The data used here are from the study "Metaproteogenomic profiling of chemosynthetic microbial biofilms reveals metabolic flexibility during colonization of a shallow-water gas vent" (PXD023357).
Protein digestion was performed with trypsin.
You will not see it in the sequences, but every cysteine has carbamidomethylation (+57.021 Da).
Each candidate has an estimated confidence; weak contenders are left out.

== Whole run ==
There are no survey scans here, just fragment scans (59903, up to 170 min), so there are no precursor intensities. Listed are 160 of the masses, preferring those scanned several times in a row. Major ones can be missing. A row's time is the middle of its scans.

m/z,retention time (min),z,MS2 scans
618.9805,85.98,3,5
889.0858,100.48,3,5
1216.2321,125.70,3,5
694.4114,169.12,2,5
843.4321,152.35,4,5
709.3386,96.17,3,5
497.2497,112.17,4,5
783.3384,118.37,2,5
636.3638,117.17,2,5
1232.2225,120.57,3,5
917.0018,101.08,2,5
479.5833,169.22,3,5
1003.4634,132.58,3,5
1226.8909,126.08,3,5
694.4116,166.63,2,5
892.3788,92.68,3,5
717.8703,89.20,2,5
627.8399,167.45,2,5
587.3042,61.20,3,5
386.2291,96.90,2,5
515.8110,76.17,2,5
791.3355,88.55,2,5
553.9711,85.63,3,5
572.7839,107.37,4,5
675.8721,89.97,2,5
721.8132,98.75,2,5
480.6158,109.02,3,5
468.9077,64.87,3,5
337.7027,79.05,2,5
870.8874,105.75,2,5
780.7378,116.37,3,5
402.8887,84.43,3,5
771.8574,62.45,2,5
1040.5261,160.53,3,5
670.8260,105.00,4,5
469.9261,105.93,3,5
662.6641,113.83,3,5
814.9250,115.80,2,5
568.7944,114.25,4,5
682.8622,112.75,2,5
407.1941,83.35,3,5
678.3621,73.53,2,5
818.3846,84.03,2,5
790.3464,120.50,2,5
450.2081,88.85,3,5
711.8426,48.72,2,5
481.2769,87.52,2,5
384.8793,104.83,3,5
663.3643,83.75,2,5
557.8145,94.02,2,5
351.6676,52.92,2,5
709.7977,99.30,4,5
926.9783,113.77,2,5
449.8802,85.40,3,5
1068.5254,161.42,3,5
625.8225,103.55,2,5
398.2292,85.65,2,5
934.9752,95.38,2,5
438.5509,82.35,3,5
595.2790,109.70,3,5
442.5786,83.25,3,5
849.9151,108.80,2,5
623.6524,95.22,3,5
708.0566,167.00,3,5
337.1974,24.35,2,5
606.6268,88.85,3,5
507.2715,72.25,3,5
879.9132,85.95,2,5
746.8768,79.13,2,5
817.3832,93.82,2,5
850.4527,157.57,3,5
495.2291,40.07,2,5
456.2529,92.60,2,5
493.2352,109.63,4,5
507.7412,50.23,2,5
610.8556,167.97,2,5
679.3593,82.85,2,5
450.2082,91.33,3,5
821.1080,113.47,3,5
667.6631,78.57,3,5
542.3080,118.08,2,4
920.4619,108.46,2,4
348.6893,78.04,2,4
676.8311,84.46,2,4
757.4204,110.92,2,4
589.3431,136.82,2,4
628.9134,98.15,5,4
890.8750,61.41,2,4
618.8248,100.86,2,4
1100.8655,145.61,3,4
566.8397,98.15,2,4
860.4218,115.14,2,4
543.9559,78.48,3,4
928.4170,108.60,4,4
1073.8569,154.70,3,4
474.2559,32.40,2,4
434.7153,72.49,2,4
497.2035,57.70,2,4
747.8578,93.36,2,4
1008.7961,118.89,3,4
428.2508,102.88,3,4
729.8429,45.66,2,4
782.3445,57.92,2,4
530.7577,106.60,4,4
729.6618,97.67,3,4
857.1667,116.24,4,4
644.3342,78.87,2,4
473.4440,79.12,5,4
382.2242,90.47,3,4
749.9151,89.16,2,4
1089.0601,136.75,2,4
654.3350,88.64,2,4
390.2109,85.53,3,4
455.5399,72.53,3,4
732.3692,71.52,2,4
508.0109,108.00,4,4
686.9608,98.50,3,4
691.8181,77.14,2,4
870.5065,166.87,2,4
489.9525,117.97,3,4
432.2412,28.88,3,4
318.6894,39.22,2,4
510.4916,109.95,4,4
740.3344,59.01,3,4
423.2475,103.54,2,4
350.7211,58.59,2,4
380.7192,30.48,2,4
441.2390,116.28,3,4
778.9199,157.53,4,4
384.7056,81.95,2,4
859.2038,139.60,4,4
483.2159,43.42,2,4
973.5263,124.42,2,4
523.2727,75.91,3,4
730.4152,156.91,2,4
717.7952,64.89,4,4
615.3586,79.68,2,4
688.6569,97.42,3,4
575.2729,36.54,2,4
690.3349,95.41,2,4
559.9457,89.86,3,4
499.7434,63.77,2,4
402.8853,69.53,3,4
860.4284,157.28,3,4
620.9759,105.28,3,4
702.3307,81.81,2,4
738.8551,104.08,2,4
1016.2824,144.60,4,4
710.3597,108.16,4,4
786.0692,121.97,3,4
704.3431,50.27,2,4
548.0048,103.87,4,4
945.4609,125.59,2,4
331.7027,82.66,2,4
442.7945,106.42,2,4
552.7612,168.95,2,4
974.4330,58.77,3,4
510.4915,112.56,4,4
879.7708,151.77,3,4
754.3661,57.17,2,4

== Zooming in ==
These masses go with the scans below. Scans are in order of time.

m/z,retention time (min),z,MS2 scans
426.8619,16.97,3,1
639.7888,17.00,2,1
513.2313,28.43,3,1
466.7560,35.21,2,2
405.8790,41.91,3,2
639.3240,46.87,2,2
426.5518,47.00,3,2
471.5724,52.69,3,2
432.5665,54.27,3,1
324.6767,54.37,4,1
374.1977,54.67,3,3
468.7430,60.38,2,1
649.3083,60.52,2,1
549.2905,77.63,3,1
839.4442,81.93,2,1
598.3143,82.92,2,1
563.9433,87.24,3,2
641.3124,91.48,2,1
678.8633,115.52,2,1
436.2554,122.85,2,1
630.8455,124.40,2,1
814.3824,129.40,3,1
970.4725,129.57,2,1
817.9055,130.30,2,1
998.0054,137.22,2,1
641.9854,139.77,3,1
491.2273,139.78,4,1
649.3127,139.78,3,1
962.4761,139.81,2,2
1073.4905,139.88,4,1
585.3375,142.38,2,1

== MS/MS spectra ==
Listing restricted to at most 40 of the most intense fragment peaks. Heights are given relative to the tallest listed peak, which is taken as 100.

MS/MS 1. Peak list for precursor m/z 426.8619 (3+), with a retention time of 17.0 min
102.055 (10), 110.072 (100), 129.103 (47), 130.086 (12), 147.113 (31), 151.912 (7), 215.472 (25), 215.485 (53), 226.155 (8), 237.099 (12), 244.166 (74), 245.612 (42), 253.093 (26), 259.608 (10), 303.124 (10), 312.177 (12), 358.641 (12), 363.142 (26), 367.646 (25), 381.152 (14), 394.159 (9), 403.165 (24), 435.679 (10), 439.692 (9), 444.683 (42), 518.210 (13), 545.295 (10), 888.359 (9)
Candidates, best first:
1. HDQHSEATEPK (very high, 99%)
What each peak is:
102.055 10 imm(E)
110.072 100 imm(H)
129.103 47 y1-H2O
130.086 12 y1-NH3
147.113 31 y1
151.912 7 ?
215.472 25 ?
215.485 53 ?
226.155 8 y2-H2O
237.099 12 ?
244.166 74 y2
245.612 42 ?
253.093 26 b2
259.608 10 b4^2
303.124 10 b5^2
312.177 12 ?
358.641 12 b6-H2O^2
363.142 26 b3-H2O
367.646 25 b6^2
381.152 14 b3
394.159 9 b7-H2O^2
403.165 24 b7^2
435.679 10 ?
439.692 9 ?
444.683 42 b8-H2O^2
518.210 13 b4
545.295 10 y5
888.359 9 b8-H2O

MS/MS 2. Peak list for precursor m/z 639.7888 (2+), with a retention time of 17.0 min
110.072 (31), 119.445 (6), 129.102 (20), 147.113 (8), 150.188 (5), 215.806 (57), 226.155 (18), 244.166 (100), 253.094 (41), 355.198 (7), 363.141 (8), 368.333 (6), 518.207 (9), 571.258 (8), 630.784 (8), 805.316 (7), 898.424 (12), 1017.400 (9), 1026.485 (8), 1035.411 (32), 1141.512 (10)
Same neutral mass as scan 1, at another charge and at about the same time. Recurring here: scan 1's b2, b4, y1 and y2.
Candidates, best first:
1. HDQHSEATEPK (very high, 99%)
What each peak is:
110.072 31 imm(H)
119.445 6 ?
129.102 20 y1-H2O
147.113 8 y1
150.188 5 ?
215.806 57 ?
226.155 18 y2-H2O
244.166 100 y2
253.094 41 b2
355.198 7 y3-H2O
363.141 8 b3-H2O
368.333 6 ?
518.207 9 b4
571.258 8 y10^2
630.784 8 p-H2O^2
805.316 7 b7
898.424 12 y8
1017.400 9 b9-H2O
1026.485 8 y9
1035.411 32 b9
1141.512 10 y10

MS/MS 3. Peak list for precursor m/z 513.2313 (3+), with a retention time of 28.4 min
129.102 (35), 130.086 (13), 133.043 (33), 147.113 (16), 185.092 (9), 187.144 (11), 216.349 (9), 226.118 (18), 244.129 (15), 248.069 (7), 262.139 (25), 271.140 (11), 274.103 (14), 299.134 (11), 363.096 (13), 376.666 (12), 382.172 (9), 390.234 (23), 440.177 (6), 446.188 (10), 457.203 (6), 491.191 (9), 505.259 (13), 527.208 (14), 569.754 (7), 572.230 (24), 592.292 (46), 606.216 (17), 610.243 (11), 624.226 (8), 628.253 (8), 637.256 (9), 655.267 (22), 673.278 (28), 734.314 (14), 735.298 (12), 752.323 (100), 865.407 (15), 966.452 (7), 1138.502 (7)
Candidates, best first:
1. NTTT[-18.0106]GDTLCSDKDK (very low, 30%)
2. NT[-18.0106]TTGDTLCSDKDK (very low, 30%)
3. NTT[-18.0106]TGDTLCSDKDK (very low, 30%)
The site of the modification is ambiguous.
What each peak is (best match):
129.102 35 y1-H2O
130.086 13 y1-NH3
133.043 33 imm(C(cam))
147.113 16 y1
185.092 9 int TT[-18.0106]
187.144 11 ?
216.349 9 ?
226.118 18 ?
244.129 15 y2-H2O
248.069 7 int CS
262.139 25 y2
271.140 11 ?
274.103 14 int GDT
299.134 11 b3-H2O
363.096 13 int CSD
376.666 12 y6^2
382.172 9 b4-H2O
390.234 23 y3
440.177 6 b5-NH3
446.188 10 int SDKD
457.203 6 b5
491.191 9 int CSDK
505.259 13 y4
527.208 14 ?
569.754 7 y10^2
572.230 24 b6
592.292 46 y5
606.216 17 ?
610.243 11 ?
624.226 8 ?
628.253 8 ?
637.256 9 ?
655.267 22 b7-H2O
673.278 28 b7
734.314 14 y6-H2O
735.298 12 y6-NH3
752.323 100 y6
865.407 15 y7
966.452 7 y8
1138.502 7 y10

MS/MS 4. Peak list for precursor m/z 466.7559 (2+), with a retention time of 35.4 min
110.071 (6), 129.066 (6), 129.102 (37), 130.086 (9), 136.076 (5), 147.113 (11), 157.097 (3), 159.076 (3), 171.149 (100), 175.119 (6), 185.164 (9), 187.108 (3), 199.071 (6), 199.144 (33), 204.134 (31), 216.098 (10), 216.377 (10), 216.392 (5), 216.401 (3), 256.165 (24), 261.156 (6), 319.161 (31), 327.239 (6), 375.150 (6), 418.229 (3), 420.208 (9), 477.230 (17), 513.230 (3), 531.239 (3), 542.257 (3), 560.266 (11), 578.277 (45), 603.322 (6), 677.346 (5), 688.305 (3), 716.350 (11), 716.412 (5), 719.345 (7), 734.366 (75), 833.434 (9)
Candidates, best first:
1. VVGVTGTN[+0.9840]GK (very high, 99%)
What each peak is:
110.071 6 ?
129.066 6 ?
129.102 37 y1-H2O
130.086 9 y1-NH3
136.076 5 ?
147.113 11 y1
157.097 3 int VG
159.076 3 int TG
171.149 100 a2
175.119 6 ?
185.164 9 ?
187.108 3 y2-NH3
199.071 6 ?
199.144 33 b2
204.134 31 y2
216.098 10 ?
216.377 10 ?
216.392 5 ?
216.401 3 ?
256.165 24 b3
261.156 6 ?
319.161 31 y3
327.239 6 ?
375.150 6 int TGTN[+0.9840]
418.229 3 ?
420.208 9 y4
477.230 17 y5
513.230 3 ?
531.239 3 ?
542.257 3 ?
560.266 11 y6-H2O
578.277 45 y6
603.322 6 ?
677.346 5 y7
688.305 3 ?
716.350 11 y8-H2O
716.412 5 ?
719.345 7 ?
734.366 75 y8
833.434 9 y9

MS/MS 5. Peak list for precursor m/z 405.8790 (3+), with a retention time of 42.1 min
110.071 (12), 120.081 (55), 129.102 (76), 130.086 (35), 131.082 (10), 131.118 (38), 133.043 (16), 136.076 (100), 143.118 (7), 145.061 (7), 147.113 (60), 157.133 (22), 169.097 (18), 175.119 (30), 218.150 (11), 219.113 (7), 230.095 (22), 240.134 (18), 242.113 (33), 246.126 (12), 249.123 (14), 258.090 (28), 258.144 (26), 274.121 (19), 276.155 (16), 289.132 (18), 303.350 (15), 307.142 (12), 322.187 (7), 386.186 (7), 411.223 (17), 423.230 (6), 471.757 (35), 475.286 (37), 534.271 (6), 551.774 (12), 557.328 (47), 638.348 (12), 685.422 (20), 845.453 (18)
Candidates, best first:
1. ICPCKPAIEK (very high, 99%)
What each peak is:
110.071 12 ?
120.081 55 ?
129.102 76 y1-H2O
130.086 35 y1-NH3
131.082 10 ?
131.118 38 ?
133.043 16 imm(C(cam))
136.076 100 ?
143.118 7 ?
145.061 7 ?
147.113 60 y1
157.133 22 ?
169.097 18 ?
175.119 30 ?
218.150 11 ?
219.113 7 ?
230.095 22 ?
240.134 18 ?
242.113 33 ?
246.126 12 a2
249.123 14 ?
258.090 28 ?
258.144 26 y2-H2O
274.121 19 b2
276.155 16 y2
289.132 18 ?
303.350 15 ?
307.142 12 ?
322.187 7 ?
386.186 7 int PCK
411.223 17 int PAIE
423.230 6 y7^2
471.757 35 y8^2
475.286 37 ?
534.271 6 ?
551.774 12 y9^2
557.328 47 y5
638.348 12 ?
685.422 20 y6
845.453 18 y7

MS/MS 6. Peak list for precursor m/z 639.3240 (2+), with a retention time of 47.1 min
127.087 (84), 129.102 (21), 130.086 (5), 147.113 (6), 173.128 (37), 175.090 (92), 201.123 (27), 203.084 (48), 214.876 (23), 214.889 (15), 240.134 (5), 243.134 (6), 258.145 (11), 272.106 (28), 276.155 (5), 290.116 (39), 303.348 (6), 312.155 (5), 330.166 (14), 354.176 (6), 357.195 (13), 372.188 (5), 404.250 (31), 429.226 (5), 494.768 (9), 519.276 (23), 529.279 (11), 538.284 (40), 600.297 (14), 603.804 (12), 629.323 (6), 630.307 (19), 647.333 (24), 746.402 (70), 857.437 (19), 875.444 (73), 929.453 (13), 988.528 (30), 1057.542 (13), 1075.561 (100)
Candidates, best first:
1. AMSLEVQDKEK (very high, 99%)
What each peak is:
127.087 84 ?
129.102 21 y1-H2O
130.086 5 y1-NH3
147.113 6 y1
173.128 37 int SL-CO
175.090 92 a2
201.123 27 int SL
203.084 48 b2
214.876 23 ?
214.889 15 ?
240.134 5 ?
243.134 6 int LE
258.145 11 y2-H2O
272.106 28 b3-H2O
276.155 5 y2
290.116 39 b3
303.348 6 ?
312.155 5 int SLE-H2O
330.166 14 int SLE
354.176 6 ?
357.195 13 ?
372.188 5 int QDK
404.250 31 y3
429.226 5 y7-H2O^2
494.768 9 y8^2
519.276 23 y4
529.279 11 y9-H2O^2
538.284 40 y9^2
600.297 14 ?
603.804 12 y10^2
629.323 6 y5-H2O
630.307 19 ?
647.333 24 y5
746.402 70 y6
857.437 19 y7-H2O
875.444 73 y7
929.453 13 ?
988.528 30 y8
1057.542 13 y9-H2O
1075.561 100 y9

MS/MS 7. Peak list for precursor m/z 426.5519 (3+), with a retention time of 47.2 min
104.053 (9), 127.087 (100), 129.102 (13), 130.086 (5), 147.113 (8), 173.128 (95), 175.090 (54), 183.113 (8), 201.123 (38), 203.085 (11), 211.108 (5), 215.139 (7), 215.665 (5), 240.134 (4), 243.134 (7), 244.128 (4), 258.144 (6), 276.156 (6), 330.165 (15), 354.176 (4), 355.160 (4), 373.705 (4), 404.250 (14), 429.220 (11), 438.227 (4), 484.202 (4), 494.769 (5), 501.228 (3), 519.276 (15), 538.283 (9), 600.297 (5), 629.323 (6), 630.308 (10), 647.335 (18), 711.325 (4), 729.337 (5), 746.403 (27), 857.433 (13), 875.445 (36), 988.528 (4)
Same neutral mass as scan 6, in a different charge state and at about the same time. Shared peaks include scan 6's y3, y4, y5, y6, y7, y8, y8^2 and y9^2.
Candidates, best first:
1. AMSLEVQDKEK (very high, 99%)
What each peak is:
104.053 9 imm(M)
127.087 100 ?
129.102 13 y1-H2O
130.086 5 y1-NH3
147.113 8 y1
173.128 95 int SL-CO
175.090 54 a2
183.113 8 int SL-H2O
201.123 38 int SL
203.085 11 b2
211.108 5 ?
215.139 7 int LE-CO
215.665 5 ?
240.134 4 ?
243.134 7 int LE
244.128 4 int DK
258.144 6 y2-H2O
276.156 6 y2
330.165 15 int SLE
354.176 4 ?
355.160 4 ?
373.705 4 y6^2
404.250 14 y3
429.220 11 y7-H2O^2
438.227 4 y7^2
484.202 4 ?
494.769 5 y8^2
501.228 3 int QDKE
519.276 15 y4
538.283 9 y9^2
600.297 5 ?
629.323 6 y5-H2O
630.308 10 y5-NH3
647.335 18 y5
711.325 4 ?
729.337 5 ?
746.403 27 y6
857.433 13 y7-H2O
875.445 36 y7
988.528 4 y8

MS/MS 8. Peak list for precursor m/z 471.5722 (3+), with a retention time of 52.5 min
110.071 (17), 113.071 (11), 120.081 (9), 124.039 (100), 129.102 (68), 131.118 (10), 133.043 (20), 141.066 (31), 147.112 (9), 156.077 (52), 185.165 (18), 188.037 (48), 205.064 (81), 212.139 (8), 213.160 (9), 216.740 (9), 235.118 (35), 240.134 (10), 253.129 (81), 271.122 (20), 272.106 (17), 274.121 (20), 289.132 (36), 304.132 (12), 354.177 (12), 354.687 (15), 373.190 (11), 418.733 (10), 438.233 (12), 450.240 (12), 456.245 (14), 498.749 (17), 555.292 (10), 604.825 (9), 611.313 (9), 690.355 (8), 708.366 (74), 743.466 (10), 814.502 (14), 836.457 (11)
Candidates, best first:
1. GM[+15.9949]VLCKPGSITPH (very high, 99%)
What each peak is:
110.071 17 imm(H)
113.071 11 ?
120.081 9 ?
124.039 100 ?
129.102 68 ?
131.118 10 ?
133.043 20 imm(C(cam))
141.066 31 b2-CH4SO
147.112 9 ?
156.077 52 y1
185.165 18 int VL-CO
188.037 48 ?
205.064 81 b2
212.139 8 ?
213.160 9 int VL
216.740 9 ?
235.118 35 y2-H2O
240.134 10 b3-CH4SO
253.129 81 y2
271.122 20 ?
272.106 17 ?
274.121 20 int LC
289.132 36 int CK
304.132 12 b3
354.177 12 y3
354.687 15 y7^2
373.190 11 int VLC
418.733 10 y8^2
438.233 12 ?
450.240 12 p-CH4SO^3
456.245 14 int PGSIT
498.749 17 y9^2
555.292 10 y10^2
604.825 9 y11^2
611.313 9 y6
690.355 8 y7-H2O
708.366 74 y7
743.466 10 ?
814.502 14 ?
836.457 11 y8

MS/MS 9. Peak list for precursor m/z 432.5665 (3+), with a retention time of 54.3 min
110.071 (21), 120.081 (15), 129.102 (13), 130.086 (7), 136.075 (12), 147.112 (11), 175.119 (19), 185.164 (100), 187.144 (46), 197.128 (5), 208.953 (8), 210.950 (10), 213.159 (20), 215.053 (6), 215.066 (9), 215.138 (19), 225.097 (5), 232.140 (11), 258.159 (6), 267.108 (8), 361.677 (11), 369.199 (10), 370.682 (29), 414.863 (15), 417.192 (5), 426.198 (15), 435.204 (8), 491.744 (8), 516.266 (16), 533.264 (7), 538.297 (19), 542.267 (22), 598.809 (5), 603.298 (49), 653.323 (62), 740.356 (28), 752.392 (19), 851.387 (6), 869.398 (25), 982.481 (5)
Candidates, best first:
1. VITLEHSFHGR (very high, 99%)
What each peak is:
110.071 21 imm(H)
120.081 15 imm(F)
129.102 13 ?
130.086 7 ?
136.075 12 ?
147.112 11 ?
175.119 19 y1
185.164 100 a2
187.144 46 int IT-CO
197.128 5 int IT-H2O
208.953 8 ?
210.950 10 ?
213.159 20 b2
215.053 6 ?
215.066 9 ?
215.138 19 int IT
225.097 5 int HS
232.140 11 y2
258.159 6 ?
267.108 8 int EH
361.677 11 y6-H2O^2
369.199 10 y3
370.682 29 y6^2
414.863 15 ?
417.192 5 ?
426.198 15 y7-H2O^2
435.204 8 y7^2
491.744 8 y8^2
516.266 16 y4
533.264 7 y9-H2O^2
538.297 19 ?
542.267 22 y9^2
598.809 5 y10^2
603.298 49 y5
653.323 62 ?
740.356 28 y6
752.392 19 ?
851.387 6 y7-H2O
869.398 25 y7
982.481 5 y8

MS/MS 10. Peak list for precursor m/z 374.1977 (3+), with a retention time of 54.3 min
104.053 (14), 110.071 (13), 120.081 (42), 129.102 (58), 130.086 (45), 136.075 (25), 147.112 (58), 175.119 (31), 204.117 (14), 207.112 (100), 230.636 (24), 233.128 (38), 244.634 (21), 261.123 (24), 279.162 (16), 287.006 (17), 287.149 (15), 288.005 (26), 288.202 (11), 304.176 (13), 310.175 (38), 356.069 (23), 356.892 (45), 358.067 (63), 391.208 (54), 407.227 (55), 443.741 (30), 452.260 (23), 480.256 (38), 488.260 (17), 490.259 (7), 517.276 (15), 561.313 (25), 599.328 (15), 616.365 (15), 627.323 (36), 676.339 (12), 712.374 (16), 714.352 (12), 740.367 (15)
Candidates, best first:
1. SFRPPEPYK (high, 85%)
What each peak is:
104.053 14 ?
110.071 13 ?
120.081 42 imm(F)
129.102 58 y1-H2O
130.086 45 y1-NH3
136.075 25 imm(Y)
147.112 58 y1
175.119 31 ?
204.117 14 y3^2
207.112 100 a2
230.636 24 ?
233.128 38 int PY-CO
244.634 21 b4^2
261.123 24 int PY
279.162 16 ?
287.006 17 ?
287.149 15 ?
288.005 26 ?
288.202 11 ?
304.176 13 int FR
310.175 38 y2
356.069 23 ?
356.892 45 ?
358.067 63 ?
391.208 54 b3
407.227 55 y3
443.741 30 y7^2
452.260 23 ?
480.256 38 int RPPE
488.260 17 b4
490.259 7 ?
517.276 15 y8^2
561.313 25 ?
599.328 15 ?
616.365 15 ?
627.323 36 ?
676.339 12 ?
712.374 16 ?
714.352 12 b6
740.367 15 ?

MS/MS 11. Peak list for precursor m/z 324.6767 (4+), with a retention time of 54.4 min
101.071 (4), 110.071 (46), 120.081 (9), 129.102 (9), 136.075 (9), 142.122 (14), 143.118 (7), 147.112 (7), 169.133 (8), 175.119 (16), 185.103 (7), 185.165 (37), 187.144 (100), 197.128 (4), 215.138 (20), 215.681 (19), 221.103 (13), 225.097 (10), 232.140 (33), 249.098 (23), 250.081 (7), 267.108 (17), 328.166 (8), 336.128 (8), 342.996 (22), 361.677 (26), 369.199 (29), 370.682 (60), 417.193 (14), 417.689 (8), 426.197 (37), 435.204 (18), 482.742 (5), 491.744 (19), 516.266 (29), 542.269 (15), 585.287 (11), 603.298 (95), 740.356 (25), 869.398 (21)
The same neutral mass as scan 9, in a different charge state and at about the same time. The peaks in common include scan 9's y4, y5, y6, y6^2, y7, y7^2, y8^2 and y9^2.
Candidates, best first:
1. VITLEHSFHGR (very high, 99%)
What each peak is:
101.071 4 ?
110.071 46 imm(H)
120.081 9 imm(F)
129.102 9 ?
136.075 9 ?
142.122 14 ?
143.118 7 ?
147.112 7 ?
169.133 8 ?
175.119 16 y1
185.103 7 y3^2
185.165 37 a2
187.144 100 int IT-CO
197.128 4 int IT-H2O
215.138 20 int IT
215.681 19 ?
221.103 13 ?
225.097 10 int HS
232.140 33 y2
249.098 23 int EH-H2O
250.081 7 ?
267.108 17 int EH
328.166 8 y8^3
336.128 8 ?
342.996 22 ?
361.677 26 y6-H2O^2
369.199 29 y3
370.682 60 y6^2
417.193 14 ?
417.689 8 ?
426.197 37 y7-H2O^2
435.204 18 y7^2
482.742 5 y8-H2O^2
491.744 19 y8^2
516.266 29 y4
542.269 15 y9^2
585.287 11 y5-H2O
603.298 95 y5
740.356 25 y6
869.398 21 y7

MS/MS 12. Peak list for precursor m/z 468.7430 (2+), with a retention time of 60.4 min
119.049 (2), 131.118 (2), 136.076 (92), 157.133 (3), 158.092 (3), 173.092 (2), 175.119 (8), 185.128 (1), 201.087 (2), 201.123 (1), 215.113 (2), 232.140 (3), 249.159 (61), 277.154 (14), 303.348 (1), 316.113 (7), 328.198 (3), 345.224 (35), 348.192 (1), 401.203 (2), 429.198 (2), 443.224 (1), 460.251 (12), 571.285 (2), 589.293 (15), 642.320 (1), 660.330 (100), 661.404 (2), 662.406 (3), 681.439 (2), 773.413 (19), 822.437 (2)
Candidates, best first:
1. YLAEDLGR (very high, 99%)
What each peak is:
119.049 2 ?
131.118 2 ?
136.076 92 imm(Y)
157.133 3 int LA-CO
158.092 3 y1-NH3
173.092 2 int AE-CO
175.119 8 y1
185.128 1 int LA
201.087 2 int AE
201.123 1 ?
215.113 2 y2-NH3
232.140 3 y2
249.159 61 a2
277.154 14 b2
303.348 1 ?
316.113 7 int AED
328.198 3 y3-NH3
345.224 35 y3
348.192 1 b3
401.203 2 ?
429.198 2 int LAED
443.224 1 y4-NH3
460.251 12 y4
571.285 2 y5-H2O
589.293 15 y5
642.320 1 y6-H2O
660.330 100 y6
661.404 2 ?
662.406 3 ?
681.439 2 ?
773.413 19 y7
822.437 2 ?

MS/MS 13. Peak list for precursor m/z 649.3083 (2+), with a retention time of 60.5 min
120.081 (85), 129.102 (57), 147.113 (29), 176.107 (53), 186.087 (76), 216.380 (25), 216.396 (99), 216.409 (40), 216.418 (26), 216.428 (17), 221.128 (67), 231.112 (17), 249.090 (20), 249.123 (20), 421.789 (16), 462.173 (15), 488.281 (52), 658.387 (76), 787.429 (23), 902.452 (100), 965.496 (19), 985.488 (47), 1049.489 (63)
Candidates, best first:
1. FTM[+15.9949]DEGLGNAVK (very high, 99%)
What each peak is:
120.081 85 imm(F)
129.102 57 y1-H2O
147.113 29 y1
176.107 53 ?
186.087 76 int NA
216.380 25 ?
216.396 99 ?
216.409 40 ?
216.418 26 ?
216.428 17 ?
221.128 67 a2
231.112 17 b2-H2O
249.090 20 int TM[+15.9949]
249.123 20 b2
421.789 16 ?
462.173 15 ?
488.281 52 y5
658.387 76 y7
787.429 23 y8
902.452 100 y9
965.496 19 ?
985.488 47 y10-CH4SO
1049.489 63 y10

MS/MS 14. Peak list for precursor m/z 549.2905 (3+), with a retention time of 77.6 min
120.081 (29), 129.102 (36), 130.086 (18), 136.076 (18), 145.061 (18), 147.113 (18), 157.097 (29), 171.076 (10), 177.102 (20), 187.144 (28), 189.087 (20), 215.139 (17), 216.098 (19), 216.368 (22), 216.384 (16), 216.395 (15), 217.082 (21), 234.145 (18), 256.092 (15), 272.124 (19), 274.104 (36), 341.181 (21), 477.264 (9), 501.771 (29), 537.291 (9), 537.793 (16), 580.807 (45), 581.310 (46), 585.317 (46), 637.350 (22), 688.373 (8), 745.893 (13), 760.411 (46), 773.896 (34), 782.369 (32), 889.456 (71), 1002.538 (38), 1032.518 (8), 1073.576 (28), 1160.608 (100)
Candidates, best first:
1. VGDTISAIECRPLSK (very high, 99%)
What each peak is:
120.081 29 ?
129.102 36 a2
130.086 18 y1-NH3
136.076 18 ?
145.061 18 ?
147.113 18 y1
157.097 29 b2
171.076 10 ?
177.102 20 ?
187.144 28 int TI-CO
189.087 20 int DT-CO
215.139 17 int TI
216.098 19 ?
216.368 22 ?
216.384 16 ?
216.395 15 ?
217.082 21 int DT
234.145 18 y2
256.092 15 int GDT-H2O
272.124 19 b3
274.104 36 int GDT
341.181 21 ?
477.264 9 ?
501.771 29 y8^2
537.291 9 y9^2
537.793 16 ?
580.807 45 y10^2
581.310 46 y10^2 iso1
585.317 46 ?
637.350 22 y11^2
688.373 8 ?
745.893 13 ?
760.411 46 y6
773.896 34 y14^2
782.369 32 ?
889.456 71 y7
1002.538 38 y8
1032.518 8 ?
1073.576 28 y9
1160.608 100 y10

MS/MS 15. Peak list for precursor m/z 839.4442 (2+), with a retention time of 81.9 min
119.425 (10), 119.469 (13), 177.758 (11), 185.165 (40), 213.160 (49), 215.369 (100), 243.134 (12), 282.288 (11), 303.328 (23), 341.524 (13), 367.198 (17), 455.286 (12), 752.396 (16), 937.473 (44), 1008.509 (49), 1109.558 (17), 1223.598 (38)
Candidates, best first:
1. LVIENTAGQGTNLGYK (high, 90%)
What each peak is:
119.425 10 ?
119.469 13 ?
177.758 11 ?
185.165 40 a2
213.160 49 b2
215.369 100 ?
243.134 12 int IE
282.288 11 ?
303.328 23 ?
341.524 13 ?
367.198 17 y3
455.286 12 b4
752.396 16 y7
937.473 44 y9
1008.509 49 y10
1109.558 17 y11
1223.598 38 y12

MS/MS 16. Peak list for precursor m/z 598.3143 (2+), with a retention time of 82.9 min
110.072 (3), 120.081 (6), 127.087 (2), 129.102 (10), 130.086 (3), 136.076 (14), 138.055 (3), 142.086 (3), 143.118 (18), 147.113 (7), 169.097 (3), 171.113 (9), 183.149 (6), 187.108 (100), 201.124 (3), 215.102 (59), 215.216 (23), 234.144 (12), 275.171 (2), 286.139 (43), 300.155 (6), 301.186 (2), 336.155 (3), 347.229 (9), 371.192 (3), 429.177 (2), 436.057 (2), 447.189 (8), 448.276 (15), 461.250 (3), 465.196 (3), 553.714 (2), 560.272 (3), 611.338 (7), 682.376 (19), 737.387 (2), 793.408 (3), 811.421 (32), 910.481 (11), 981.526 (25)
Candidates, best first:
1. DVAVEAYTLSK (low, 55%)
2. DVAVESFTLSK (low, 45%)
Different peptides fit this precursor.
What each peak is (best match):
110.072 3 ?
120.081 6 ?
127.087 2 ?
129.102 10 y1-H2O
130.086 3 y1-NH3
136.076 14 imm(Y)
138.055 3 ?
142.086 3 ?
143.118 18 int VA-CO
147.113 7 y1
169.097 3 ?
171.113 9 int VA
183.149 6 ?
187.108 100 a2
201.124 3 int LS
215.102 59 b2
215.216 23 ?
234.144 12 y2
275.171 2 ?
286.139 43 b3
300.155 6 int AVE
301.186 2 ?
336.155 3 int AYT
347.229 9 y3
371.192 3 int AVEA
429.177 2 ?
436.057 2 ?
447.189 8 ?
448.276 15 y4
461.250 3 ?
465.196 3 int EAYT
553.714 2 ?
560.272 3 ?
611.338 7 y5
682.376 19 y6
737.387 2 ?
793.408 3 y7-H2O
811.421 32 y7
910.481 11 y8
981.526 25 y9

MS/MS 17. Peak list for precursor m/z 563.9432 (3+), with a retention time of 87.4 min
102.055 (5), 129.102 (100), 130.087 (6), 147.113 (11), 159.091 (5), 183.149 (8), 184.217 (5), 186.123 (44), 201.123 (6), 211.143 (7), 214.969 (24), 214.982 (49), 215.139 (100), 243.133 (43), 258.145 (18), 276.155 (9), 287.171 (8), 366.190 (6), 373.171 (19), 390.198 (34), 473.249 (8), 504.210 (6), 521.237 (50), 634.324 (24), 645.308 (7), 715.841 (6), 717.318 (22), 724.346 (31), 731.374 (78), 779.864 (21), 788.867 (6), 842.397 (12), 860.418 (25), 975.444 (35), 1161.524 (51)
Candidates, best first:
1. IETGKWDEPLMNEK (very high, 99%)
What each peak is:
102.055 5 imm(E)
129.102 100 y1-H2O
130.087 6 y1-NH3
147.113 11 y1
159.091 5 imm(W)
183.149 8 int PL-CO
184.217 5 ?
186.123 44 int GK
201.123 6 ?
211.143 7 int PL
214.969 24 ?
214.982 49 ?
215.139 100 a2
243.133 43 b2
258.145 18 y2-H2O
276.155 9 y2
287.171 8 int TGK
366.190 6 y6^2
373.171 19 y3-NH3
390.198 34 y3
473.249 8 int TGKW
504.210 6 y4-NH3
521.237 50 y4
634.324 24 y5
645.308 7 y10^2
715.841 6 ?
717.318 22 ?
724.346 31 y12^2
731.374 78 y6
779.864 21 y13-H2O^2
788.867 6 y13^2
842.397 12 ?
860.418 25 y7
975.444 35 y8
1161.524 51 y9

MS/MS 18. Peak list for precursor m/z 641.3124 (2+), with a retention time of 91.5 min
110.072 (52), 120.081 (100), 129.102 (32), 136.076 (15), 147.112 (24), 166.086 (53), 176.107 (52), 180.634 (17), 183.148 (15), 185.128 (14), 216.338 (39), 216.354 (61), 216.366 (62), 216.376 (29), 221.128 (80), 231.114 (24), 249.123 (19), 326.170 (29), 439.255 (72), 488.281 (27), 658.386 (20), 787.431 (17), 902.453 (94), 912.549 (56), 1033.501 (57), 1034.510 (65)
Relative to scan 13, this peptide measures about 15.99 Da lighter. Recurring here: that scan's b2, y1, y5, y7, y8 and y9. Shifted by that mass: that scan's y10 to 1033.501.
Candidates, best first:
1. FTMDEGLGNAVK (very high, 99%)
What each peak is:
110.072 52 ?
120.081 100 imm(F)
129.102 32 y1-H2O
136.076 15 ?
147.112 24 y1
166.086 53 ?
176.107 52 ?
180.634 17 ?
183.148 15 ?
185.128 14 ?
216.338 39 ?
216.354 61 ?
216.366 62 ?
216.376 29 ?
221.128 80 a2
231.114 24 b2-H2O
249.123 19 b2
326.170 29 ?
439.255 72 ?
488.281 27 y5
658.386 20 y7
787.431 17 y8
902.453 94 y9
912.549 56 ?
1033.501 57 y10
1034.510 65 y10 iso1

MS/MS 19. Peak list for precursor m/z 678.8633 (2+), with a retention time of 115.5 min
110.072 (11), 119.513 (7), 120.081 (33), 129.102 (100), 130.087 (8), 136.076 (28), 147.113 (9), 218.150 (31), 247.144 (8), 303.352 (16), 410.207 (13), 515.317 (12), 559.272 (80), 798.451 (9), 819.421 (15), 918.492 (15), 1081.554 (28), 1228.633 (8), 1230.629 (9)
Candidates, best first:
1. KFYVFLPEDAK (very high, 99%)
What each peak is:
110.072 11 ?
119.513 7 ?
120.081 33 imm(F)
129.102 100 y1-H2O
130.087 8 y1-NH3
136.076 28 imm(Y)
147.113 9 y1
218.150 31 y2
247.144 8 int VF
303.352 16 ?
410.207 13 int FYV
515.317 12 ?
559.272 80 y5
798.451 9 b6
819.421 15 y7
918.492 15 y8
1081.554 28 y9
1228.633 8 y10
1230.629 9 ?

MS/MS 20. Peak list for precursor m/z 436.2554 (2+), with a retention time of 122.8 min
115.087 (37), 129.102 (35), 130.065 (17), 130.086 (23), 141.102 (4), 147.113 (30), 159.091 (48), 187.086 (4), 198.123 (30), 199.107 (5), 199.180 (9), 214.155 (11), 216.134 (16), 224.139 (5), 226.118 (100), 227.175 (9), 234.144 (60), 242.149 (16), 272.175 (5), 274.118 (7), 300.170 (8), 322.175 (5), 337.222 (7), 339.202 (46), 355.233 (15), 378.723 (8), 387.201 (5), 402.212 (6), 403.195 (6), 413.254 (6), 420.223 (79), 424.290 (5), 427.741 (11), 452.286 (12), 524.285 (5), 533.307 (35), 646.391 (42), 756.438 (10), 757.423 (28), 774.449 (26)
Candidates, best first:
1. PQIIWSK (very high, 99%)
What each peak is:
115.087 37 ?
129.102 35 y1-H2O
130.065 17 ?
130.086 23 y1-NH3
141.102 4 ?
147.113 30 y1
159.091 48 imm(W)
187.086 4 ?
198.123 30 a2
199.107 5 ?
199.180 9 int II-CO
214.155 11 int QI-CO
216.134 16 y2-H2O
224.139 5 ?
226.118 100 b2
227.175 9 int II
234.144 60 y2
242.149 16 int QI
272.175 5 int IW-CO
274.118 7 int WS
300.170 8 int IW
322.175 5 b3-NH3
337.222 7 ?
339.202 46 b3
355.233 15 int QII
378.723 8 y6-H2O^2
387.201 5 int IWS
402.212 6 y3-H2O
403.195 6 y3-NH3
413.254 6 int IIW
420.223 79 y3
424.290 5 a4
427.741 11 p-NH3^2
452.286 12 b4
524.285 5 ?
533.307 35 y4
646.391 42 y5
756.438 10 y6-H2O
757.423 28 y6-NH3
774.449 26 y6

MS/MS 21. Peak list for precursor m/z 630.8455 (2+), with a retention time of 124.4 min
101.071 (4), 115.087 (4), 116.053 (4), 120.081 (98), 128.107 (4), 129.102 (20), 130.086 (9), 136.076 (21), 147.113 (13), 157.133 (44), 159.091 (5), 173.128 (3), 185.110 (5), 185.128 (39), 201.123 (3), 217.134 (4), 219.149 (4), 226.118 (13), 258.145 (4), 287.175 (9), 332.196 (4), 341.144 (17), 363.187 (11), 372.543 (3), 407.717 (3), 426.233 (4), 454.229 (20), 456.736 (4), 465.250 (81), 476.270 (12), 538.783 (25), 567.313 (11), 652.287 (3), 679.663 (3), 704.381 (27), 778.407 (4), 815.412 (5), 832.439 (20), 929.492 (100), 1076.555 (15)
Candidates, best first:
1. ALFPQDIISEK (very high, 99%)
What each peak is:
101.071 4 imm(Q)
115.087 4 ?
116.053 4 ?
120.081 98 imm(F)
128.107 4 ?
129.102 20 y1-H2O
130.086 9 y1-NH3
136.076 21 ?
147.113 13 y1
157.133 44 a2
159.091 5 ?
173.128 3 int IS-CO
185.110 5 ?
185.128 39 b2
201.123 3 int IS
217.134 4 ?
219.149 4 ?
226.118 13 int PQ
258.145 4 y2-H2O
287.175 9 ?
332.196 4 b3
341.144 17 int PQD
363.187 11 y3
372.543 3 ?
407.717 3 y7-H2O^2
426.233 4 ?
454.229 20 int PQDI
456.736 4 y8-NH3^2
465.250 81 y8^2
476.270 12 y4
538.783 25 y9^2
567.313 11 int PQDII
652.287 3 ?
679.663 3 ?
704.381 27 y6
778.407 4 ?
815.412 5 y7-NH3
832.439 20 y7
929.492 100 y8
1076.555 15 y9

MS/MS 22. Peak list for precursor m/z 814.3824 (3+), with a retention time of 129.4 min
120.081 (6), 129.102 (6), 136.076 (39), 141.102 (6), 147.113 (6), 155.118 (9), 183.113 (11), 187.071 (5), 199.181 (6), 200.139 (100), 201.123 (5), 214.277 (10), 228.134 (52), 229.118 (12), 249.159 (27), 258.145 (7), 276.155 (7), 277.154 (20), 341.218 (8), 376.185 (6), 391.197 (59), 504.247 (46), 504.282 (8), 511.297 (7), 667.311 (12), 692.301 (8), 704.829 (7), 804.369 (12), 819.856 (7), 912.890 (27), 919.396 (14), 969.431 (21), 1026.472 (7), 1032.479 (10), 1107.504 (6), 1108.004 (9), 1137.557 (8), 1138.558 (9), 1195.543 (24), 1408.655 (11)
Candidates, best first:
1. NIYILGEDDGGVYIDHYPMEK (very high, 99%)
What each peak is:
120.081 6 ?
129.102 6 y1-H2O
136.076 39 imm(Y)
141.102 6 ?
147.113 6 y1
155.118 9 ?
183.113 11 ?
187.071 5 int GE
199.181 6 ?
200.139 100 a2
201.123 5 int ID-CO
214.277 10 ?
228.134 52 b2
229.118 12 int ID
249.159 27 int IY-CO
258.145 7 y2-H2O
276.155 7 y2
277.154 20 int IY
341.218 8 ?
376.185 6 ?
391.197 59 b3
504.247 46 y4
504.282 8 b4
511.297 7 ?
667.311 12 y5
692.301 8 ?
704.829 7 y12^2
804.369 12 y6
819.856 7 y14^2
912.890 27 y16^2
919.396 14 y7
969.431 21 ?
1026.472 7 ?
1032.479 10 y8
1107.504 6 y19^2
1108.004 9 y19^2 iso1
1137.557 8 ?
1138.558 9 ?
1195.543 24 y9
1408.655 11 y12

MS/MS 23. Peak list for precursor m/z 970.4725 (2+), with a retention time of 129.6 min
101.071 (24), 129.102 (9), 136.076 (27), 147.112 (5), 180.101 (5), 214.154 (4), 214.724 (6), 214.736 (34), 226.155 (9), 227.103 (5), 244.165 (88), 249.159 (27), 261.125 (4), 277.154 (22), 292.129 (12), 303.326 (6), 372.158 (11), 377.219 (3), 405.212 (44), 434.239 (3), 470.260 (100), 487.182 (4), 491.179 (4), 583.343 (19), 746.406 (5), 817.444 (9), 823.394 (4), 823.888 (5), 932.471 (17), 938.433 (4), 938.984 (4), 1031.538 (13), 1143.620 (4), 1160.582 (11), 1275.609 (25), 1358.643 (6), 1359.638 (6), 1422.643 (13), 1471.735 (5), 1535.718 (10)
Candidates, best first:
1. IYQLM[+15.9949]DEVDAYIPEPK (very high, 99%)
What each peak is:
101.071 24 imm(Q)
129.102 9 y1-H2O
136.076 27 imm(Y)
147.112 5 y1
180.101 5 ?
214.154 4 ?
214.724 6 ?
214.736 34 ?
226.155 9 y2-H2O
227.103 5 int PE
244.165 88 y2
249.159 27 a2
261.125 4 int LM[+15.9949]
277.154 22 b2
292.129 12 int YQ
303.326 6 ?
372.158 11 ?
377.219 3 a3
405.212 44 b3
434.239 3 ?
470.260 100 y4
487.182 4 ?
491.179 4 int M[+15.9949]DEV
583.343 19 y5
746.406 5 y6
817.444 9 y7
823.394 4 y14-H2O^2
823.888 5 y14-NH3^2
932.471 17 y8
938.433 4 ?
938.984 4 ?
1031.538 13 y9
1143.620 4 ?
1160.582 11 y10
1275.609 25 y11
1358.643 6 y12-CH4SO
1359.638 6 y12-CH4SO iso1
1422.643 13 y12
1471.735 5 y13-CH4SO
1535.718 10 y13

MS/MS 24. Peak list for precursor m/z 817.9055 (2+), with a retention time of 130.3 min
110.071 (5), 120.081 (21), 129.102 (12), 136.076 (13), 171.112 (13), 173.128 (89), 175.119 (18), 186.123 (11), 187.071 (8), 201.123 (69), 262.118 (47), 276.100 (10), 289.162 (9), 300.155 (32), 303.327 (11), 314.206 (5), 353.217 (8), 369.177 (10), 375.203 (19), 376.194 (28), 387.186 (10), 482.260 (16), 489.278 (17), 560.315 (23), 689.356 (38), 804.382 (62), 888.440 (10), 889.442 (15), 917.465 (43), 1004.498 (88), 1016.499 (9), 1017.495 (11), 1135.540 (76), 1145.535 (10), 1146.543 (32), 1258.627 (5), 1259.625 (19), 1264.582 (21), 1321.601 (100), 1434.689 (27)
Candidates, best first:
1. SILGEMSLDEALSNR (very high, 99%)
What each peak is:
110.071 5 ?
120.081 21 ?
129.102 12 ?
136.076 13 ?
171.112 13 int LG
173.128 89 a2
175.119 18 y1
186.123 11 ?
187.071 8 int GE
201.123 69 b2
262.118 47 ?
276.100 10 ?
289.162 9 y2
300.155 32 int LGE
303.327 11 ?
314.206 5 b3
353.217 8 b4-H2O
369.177 10 ?
375.203 19 ?
376.194 28 y3
387.186 10 ?
482.260 16 b5-H2O
489.278 17 y4
560.315 23 y5
689.356 38 y6
804.382 62 y7
888.440 10 ?
889.442 15 ?
917.465 43 y8
1004.498 88 y9
1016.499 9 ?
1017.495 11 ?
1135.540 76 y10
1145.535 10 ?
1146.543 32 b11
1258.627 5 ?
1259.625 19 b12
1264.582 21 y11
1321.601 100 y12
1434.689 27 y13

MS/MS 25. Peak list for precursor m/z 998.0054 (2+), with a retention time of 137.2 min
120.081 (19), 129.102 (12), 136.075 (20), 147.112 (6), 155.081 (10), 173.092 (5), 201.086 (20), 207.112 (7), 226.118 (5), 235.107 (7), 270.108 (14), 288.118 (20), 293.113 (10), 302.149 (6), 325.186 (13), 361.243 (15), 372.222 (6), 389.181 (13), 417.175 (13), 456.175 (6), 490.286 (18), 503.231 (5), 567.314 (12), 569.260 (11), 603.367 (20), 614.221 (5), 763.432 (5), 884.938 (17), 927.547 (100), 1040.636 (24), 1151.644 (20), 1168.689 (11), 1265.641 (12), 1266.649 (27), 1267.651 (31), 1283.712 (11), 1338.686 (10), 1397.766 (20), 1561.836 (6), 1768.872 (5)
Candidates, best first:
1. AESFYNDQLPQVIETLK (very high, 99%)
What each peak is:
120.081 19 imm(F)
129.102 12 y1-H2O
136.075 20 imm(Y)
147.112 6 y1
155.081 10 ?
173.092 5 a2
201.086 20 b2
207.112 7 int SF-CO
226.118 5 int PQ
235.107 7 int SF
270.108 14 b3-H2O
288.118 20 b3
293.113 10 ?
302.149 6 ?
325.186 13 int PQV
361.243 15 y3
372.222 6 ?
389.181 13 ?
417.175 13 b4-H2O
456.175 6 ?
490.286 18 y4
503.231 5 ?
567.314 12 int PQVIE
569.260 11 ?
603.367 20 y5
614.221 5 ?
763.432 5 ?
884.938 17 ?
927.547 100 y8
1040.636 24 y9
1151.644 20 ?
1168.689 11 y10
1265.641 12 ?
1266.649 27 ?
1267.651 31 ?
1283.712 11 y11
1338.686 10 ?
1397.766 20 y12
1561.836 6 ?
1768.872 5 ?

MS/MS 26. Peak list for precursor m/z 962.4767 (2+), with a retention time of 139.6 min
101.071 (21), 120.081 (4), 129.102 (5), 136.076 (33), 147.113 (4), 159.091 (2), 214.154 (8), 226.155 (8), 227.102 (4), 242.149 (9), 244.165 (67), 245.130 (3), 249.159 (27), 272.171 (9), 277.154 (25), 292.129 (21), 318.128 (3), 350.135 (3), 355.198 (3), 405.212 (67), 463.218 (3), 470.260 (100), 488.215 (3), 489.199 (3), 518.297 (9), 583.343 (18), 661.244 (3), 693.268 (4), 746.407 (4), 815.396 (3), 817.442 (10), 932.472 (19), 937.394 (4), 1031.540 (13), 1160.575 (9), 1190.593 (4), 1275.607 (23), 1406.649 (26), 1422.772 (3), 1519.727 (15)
Compared with scan 23, this peptide measures about 15.99 Da lighter. The peaks in common include that scan's y4, y5, y6, y7, y8, y9, y10 and y11. Moved by the same mass: scan 23's y12 to 1406.649, y13 to 1519.727.
Candidates, best first:
1. IYQLMDEVDAYIPEPK (very high, 99%)
What each peak is:
101.071 21 imm(Q)
120.081 4 ?
129.102 5 y1-H2O
136.076 33 imm(Y)
147.113 4 y1
159.091 2 ?
214.154 8 int QL-CO
226.155 8 y2-H2O
227.102 4 int PE
242.149 9 int QL
244.165 67 y2
245.130 3 int LM
249.159 27 a2
272.171 9 ?
277.154 25 b2
292.129 21 int YQ
318.128 3 ?
350.135 3 int DAY
355.198 3 y3-H2O
405.212 67 b3
463.218 3 int DAYI
470.260 100 y4
488.215 3 int QLMD
489.199 3 int LMDE
518.297 9 b4
583.343 18 y5
661.244 3 ?
693.268 4 ?
746.407 4 y6
815.396 3 y14-H2O^2
817.442 10 y7
932.472 19 y8
937.394 4 ?
1031.540 13 y9
1160.575 9 y10
1190.593 4 ?
1275.607 23 y11
1406.649 26 y12
1422.772 3 ?
1519.727 15 y13

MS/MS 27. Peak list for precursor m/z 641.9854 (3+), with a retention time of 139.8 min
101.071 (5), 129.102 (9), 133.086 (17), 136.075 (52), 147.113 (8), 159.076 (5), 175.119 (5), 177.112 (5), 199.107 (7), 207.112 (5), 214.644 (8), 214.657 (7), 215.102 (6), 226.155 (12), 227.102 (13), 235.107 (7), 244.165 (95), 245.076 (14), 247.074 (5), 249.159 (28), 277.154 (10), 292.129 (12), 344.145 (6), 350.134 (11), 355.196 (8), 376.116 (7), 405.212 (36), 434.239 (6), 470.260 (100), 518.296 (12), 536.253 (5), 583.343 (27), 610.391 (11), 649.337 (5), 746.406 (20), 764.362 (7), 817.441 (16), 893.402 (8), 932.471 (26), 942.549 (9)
The same neutral mass as scan 26, in a different charge state and at about the same time. Shared peaks include scan 26's b4, y1, y2, y4, y5, y6, y7 and y8.
Candidates, best first:
1. IYQLMDEVDAYIPEPK (very high, 99%)
What each peak is:
101.071 5 imm(Q)
129.102 9 y1-H2O
133.086 17 ?
136.075 52 imm(Y)
147.113 8 y1
159.076 5 ?
175.119 5 ?
177.112 5 ?
199.107 7 int PE-CO
207.112 5 int AY-CO
214.644 8 ?
214.657 7 ?
215.102 6 int VD
226.155 12 y2-H2O
227.102 13 int PE
235.107 7 int AY
244.165 95 y2
245.076 14 int DE
247.074 5 int MD
249.159 28 a2
277.154 10 b2
292.129 12 int YQ
344.145 6 int DEV
350.134 11 int DAY
355.196 8 y3-H2O
376.116 7 int MDE
405.212 36 b3
434.239 6 ?
470.260 100 y4
518.296 12 b4
536.253 5 int YQLM
583.343 27 y5
610.391 11 ?
649.337 5 b5
746.406 20 y6
764.362 7 b6
817.441 16 y7
893.402 8 b7
932.471 26 y8
942.549 9 ?

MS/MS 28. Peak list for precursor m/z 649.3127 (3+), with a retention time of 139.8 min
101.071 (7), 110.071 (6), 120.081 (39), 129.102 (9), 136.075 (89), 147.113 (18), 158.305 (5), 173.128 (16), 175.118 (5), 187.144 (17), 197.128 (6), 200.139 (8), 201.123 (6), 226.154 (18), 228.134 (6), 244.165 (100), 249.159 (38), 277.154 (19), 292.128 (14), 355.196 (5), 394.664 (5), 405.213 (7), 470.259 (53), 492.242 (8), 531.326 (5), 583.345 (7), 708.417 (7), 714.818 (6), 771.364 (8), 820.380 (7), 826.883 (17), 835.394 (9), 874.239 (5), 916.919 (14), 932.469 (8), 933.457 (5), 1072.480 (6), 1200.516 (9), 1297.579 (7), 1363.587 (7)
Compared with scan 26, the neutral mass is about 21.98 Da heavier. Shared peaks include that scan's b2, b3, y1, y2, y4, y5 and y8. Moved by the same mass: scan 26's y11 to 1297.579.
Candidates, best first:
1. IYQLMDEVDAYIPEPK with a sodium ion in place of a proton (+21.982 Da); the site is not settled (high, 90%)
What each peak is:
101.071 7 imm(Q)
110.071 6 ?
120.081 39 ?
129.102 9 y1-H2O
136.075 89 imm(Y)
147.113 18 y1
158.305 5 ?
173.128 16 ?
175.118 5 ?
187.144 17 ?
197.128 6 ?
200.139 8 ?
201.123 6 ?
226.154 18 y2-H2O
228.134 6 ?
244.165 100 y2
249.159 38 a2
277.154 19 b2
292.128 14 int YQ
355.196 5 y3-H2O
394.664 5 ?
405.213 7 b3
470.259 53 y4
492.242 8 ?
531.326 5 ?
583.345 7 y5
708.417 7 ?
714.818 6 y12^2
771.364 8 y13^2
820.380 7 ?
826.883 17 y14-NH3^2
835.394 9 y14^2
874.239 5 ?
916.919 14 y15^2
932.469 8 y8
933.457 5 ?
1072.480 6 ?
1200.516 9 b10
1297.579 7 y11
1363.587 7 b11

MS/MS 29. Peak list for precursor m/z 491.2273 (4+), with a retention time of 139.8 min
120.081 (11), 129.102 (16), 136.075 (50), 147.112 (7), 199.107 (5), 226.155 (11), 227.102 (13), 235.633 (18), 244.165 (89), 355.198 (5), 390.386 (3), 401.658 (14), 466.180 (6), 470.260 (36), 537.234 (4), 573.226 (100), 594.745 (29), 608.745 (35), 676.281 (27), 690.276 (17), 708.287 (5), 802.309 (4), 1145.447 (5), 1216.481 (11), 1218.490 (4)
Candidates, best first:
1. IYQLMDEVDAYIPEPK and a calcium ion in place of two protons (+37.947 Da), position not fixed by the fragments (low, 40%)
What each peak is:
120.081 11 ?
129.102 16 y1-H2O
136.075 50 imm(Y)
147.112 7 y1
199.107 5 int PE-CO
226.155 11 y2-H2O
227.102 13 int PE
235.633 18 y4^2
244.165 89 y2
355.198 5 y3-H2O
390.386 3 ?
401.658 14 ?
466.180 6 ?
470.260 36 y4
537.234 4 ?
573.226 100 ?
594.745 29 ?
608.745 35 ?
676.281 27 ?
690.276 17 ?
708.287 5 ?
802.309 4 b6
1145.447 5 b9
1216.481 11 b10
1218.490 4 ?

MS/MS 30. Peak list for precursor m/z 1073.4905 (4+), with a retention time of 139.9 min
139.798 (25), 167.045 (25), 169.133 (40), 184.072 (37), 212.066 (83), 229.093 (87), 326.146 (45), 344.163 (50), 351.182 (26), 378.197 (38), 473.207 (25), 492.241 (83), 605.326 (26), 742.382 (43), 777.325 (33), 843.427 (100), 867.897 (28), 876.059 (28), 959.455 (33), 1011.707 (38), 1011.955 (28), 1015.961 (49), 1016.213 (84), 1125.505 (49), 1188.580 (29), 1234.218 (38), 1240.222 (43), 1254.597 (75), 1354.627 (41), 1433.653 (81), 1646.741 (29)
Candidates, best first: no confident match

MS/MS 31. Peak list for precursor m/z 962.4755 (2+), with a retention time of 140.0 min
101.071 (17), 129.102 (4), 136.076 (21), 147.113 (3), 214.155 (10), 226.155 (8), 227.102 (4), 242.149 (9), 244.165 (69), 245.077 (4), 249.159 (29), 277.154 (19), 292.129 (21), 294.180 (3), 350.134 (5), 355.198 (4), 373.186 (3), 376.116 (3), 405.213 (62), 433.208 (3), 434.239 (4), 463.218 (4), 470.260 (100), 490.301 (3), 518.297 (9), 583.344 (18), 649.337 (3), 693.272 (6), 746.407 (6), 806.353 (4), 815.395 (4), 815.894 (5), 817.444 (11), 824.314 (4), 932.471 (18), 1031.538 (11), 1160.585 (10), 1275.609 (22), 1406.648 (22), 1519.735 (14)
The same neutral mass as scan 27, in a different charge state and at about the same time. Shared peaks include that scan's b5, y1, y2, y4, y5, y6, y7 and y8.
Candidates, best first:
1. IYQLMDEVDAYIPEPK (very high, 99%)
What each peak is:
101.071 17 imm(Q)
129.102 4 y1-H2O
136.076 21 imm(Y)
147.113 3 y1
214.155 10 int QL-CO
226.155 8 y2-H2O
227.102 4 int PE
242.149 9 int QL
244.165 69 y2
245.077 4 int DE
249.159 29 a2
277.154 19 b2
292.129 21 int YQ
294.180 3 ?
350.134 5 int DAY
355.198 4 y3-H2O
373.186 3 ?
376.116 3 int MDE
405.213 62 b3
433.208 3 ?
434.239 4 ?
463.218 4 int DAYI
470.260 100 y4
490.301 3 a4
518.297 9 b4
583.344 18 y5
649.337 3 b5
693.272 6 ?
746.407 6 y6
806.353 4 ?
815.395 4 y14-H2O^2
815.894 5 y14-NH3^2
817.444 11 y7
824.314 4 ?
932.471 18 y8
1031.538 11 y9
1160.585 10 y10
1275.609 22 y11
1406.648 22 y12
1519.735 14 y13

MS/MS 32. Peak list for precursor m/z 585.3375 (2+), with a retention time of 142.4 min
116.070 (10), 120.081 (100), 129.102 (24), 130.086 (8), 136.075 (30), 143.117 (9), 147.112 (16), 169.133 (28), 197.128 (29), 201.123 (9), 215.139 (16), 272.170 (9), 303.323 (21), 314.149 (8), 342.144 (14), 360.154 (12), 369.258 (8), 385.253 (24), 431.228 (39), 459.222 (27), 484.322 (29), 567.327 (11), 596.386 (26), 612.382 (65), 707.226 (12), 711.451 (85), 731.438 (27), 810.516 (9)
Candidates, best first:
1. [-17.0265]-QTFVVQVLRP (very high, 99%)
What each peak is:
116.070 10 y1
120.081 100 imm(F)
129.102 24 ?
130.086 8 ?
136.075 30 ?
143.117 9 ?
147.112 16 ?
169.133 28 ?
197.128 29 ?
201.123 9 ?
215.139 16 ?
272.170 9 y2
303.323 21 ?
314.149 8 ?
342.144 14 b3-H2O
360.154 12 b3
369.258 8 int VLR
385.253 24 y3
431.228 39 a4
459.222 27 b4
484.322 29 y4
567.327 11 ?
596.386 26 ?
612.382 65 y5
707.226 12 ?
711.451 85 y6
731.438 27 ?
810.516 9 y7

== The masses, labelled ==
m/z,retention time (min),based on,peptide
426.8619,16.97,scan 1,HDQHSEATEPK
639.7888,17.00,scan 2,HDQHSEATEPK
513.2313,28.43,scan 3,NTTT[-18.0106]GDTLCSDKDK (site uncertain)
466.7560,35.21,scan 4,VVGVTGTN[+0.9840]GK
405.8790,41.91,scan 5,ICPCKPAIEK
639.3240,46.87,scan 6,AMSLEVQDKEK
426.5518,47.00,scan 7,AMSLEVQDKEK
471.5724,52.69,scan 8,GM[+15.9949]VLCKPGSITPH
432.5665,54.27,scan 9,VITLEHSFHGR
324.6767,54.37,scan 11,VITLEHSFHGR
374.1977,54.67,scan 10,SFRPPEPYK
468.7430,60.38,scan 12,YLAEDLGR
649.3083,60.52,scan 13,FTM[+15.9949]DEGLGNAVK
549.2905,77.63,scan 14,VGDTISAIECRPLSK
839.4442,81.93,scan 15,LVIENTAGQGTNLGYK
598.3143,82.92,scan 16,DVAVEAYTLSK (uncertain)
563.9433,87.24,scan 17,IETGKWDEPLMNEK
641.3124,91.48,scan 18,FTMDEGLGNAVK
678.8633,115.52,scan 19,KFYVFLPEDAK
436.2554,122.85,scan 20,PQIIWSK
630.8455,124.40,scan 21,ALFPQDIISEK
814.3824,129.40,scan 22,NIYILGEDDGGVYIDHYPMEK
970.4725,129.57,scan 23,IYQLM[+15.9949]DEVDAYIPEPK
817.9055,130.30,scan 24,SILGEMSLDEALSNR
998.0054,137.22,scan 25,AESFYNDQLPQVIETLK
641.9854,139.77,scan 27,IYQLMDEVDAYIPEPK
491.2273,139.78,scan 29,"IYQLMDEVDAYIPEPK plus a calcium ion in place of two protons (+37.947 Da), site not determined (only a guess)"
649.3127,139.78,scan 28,IYQLMDEVDAYIPEPK with a sodium ion in place of a proton (+21.982 Da); the site is not settled
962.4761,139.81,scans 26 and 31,IYQLMDEVDAYIPEPK
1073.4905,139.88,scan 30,not assigned
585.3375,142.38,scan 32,[-17.0265]-QTFVVQVLRP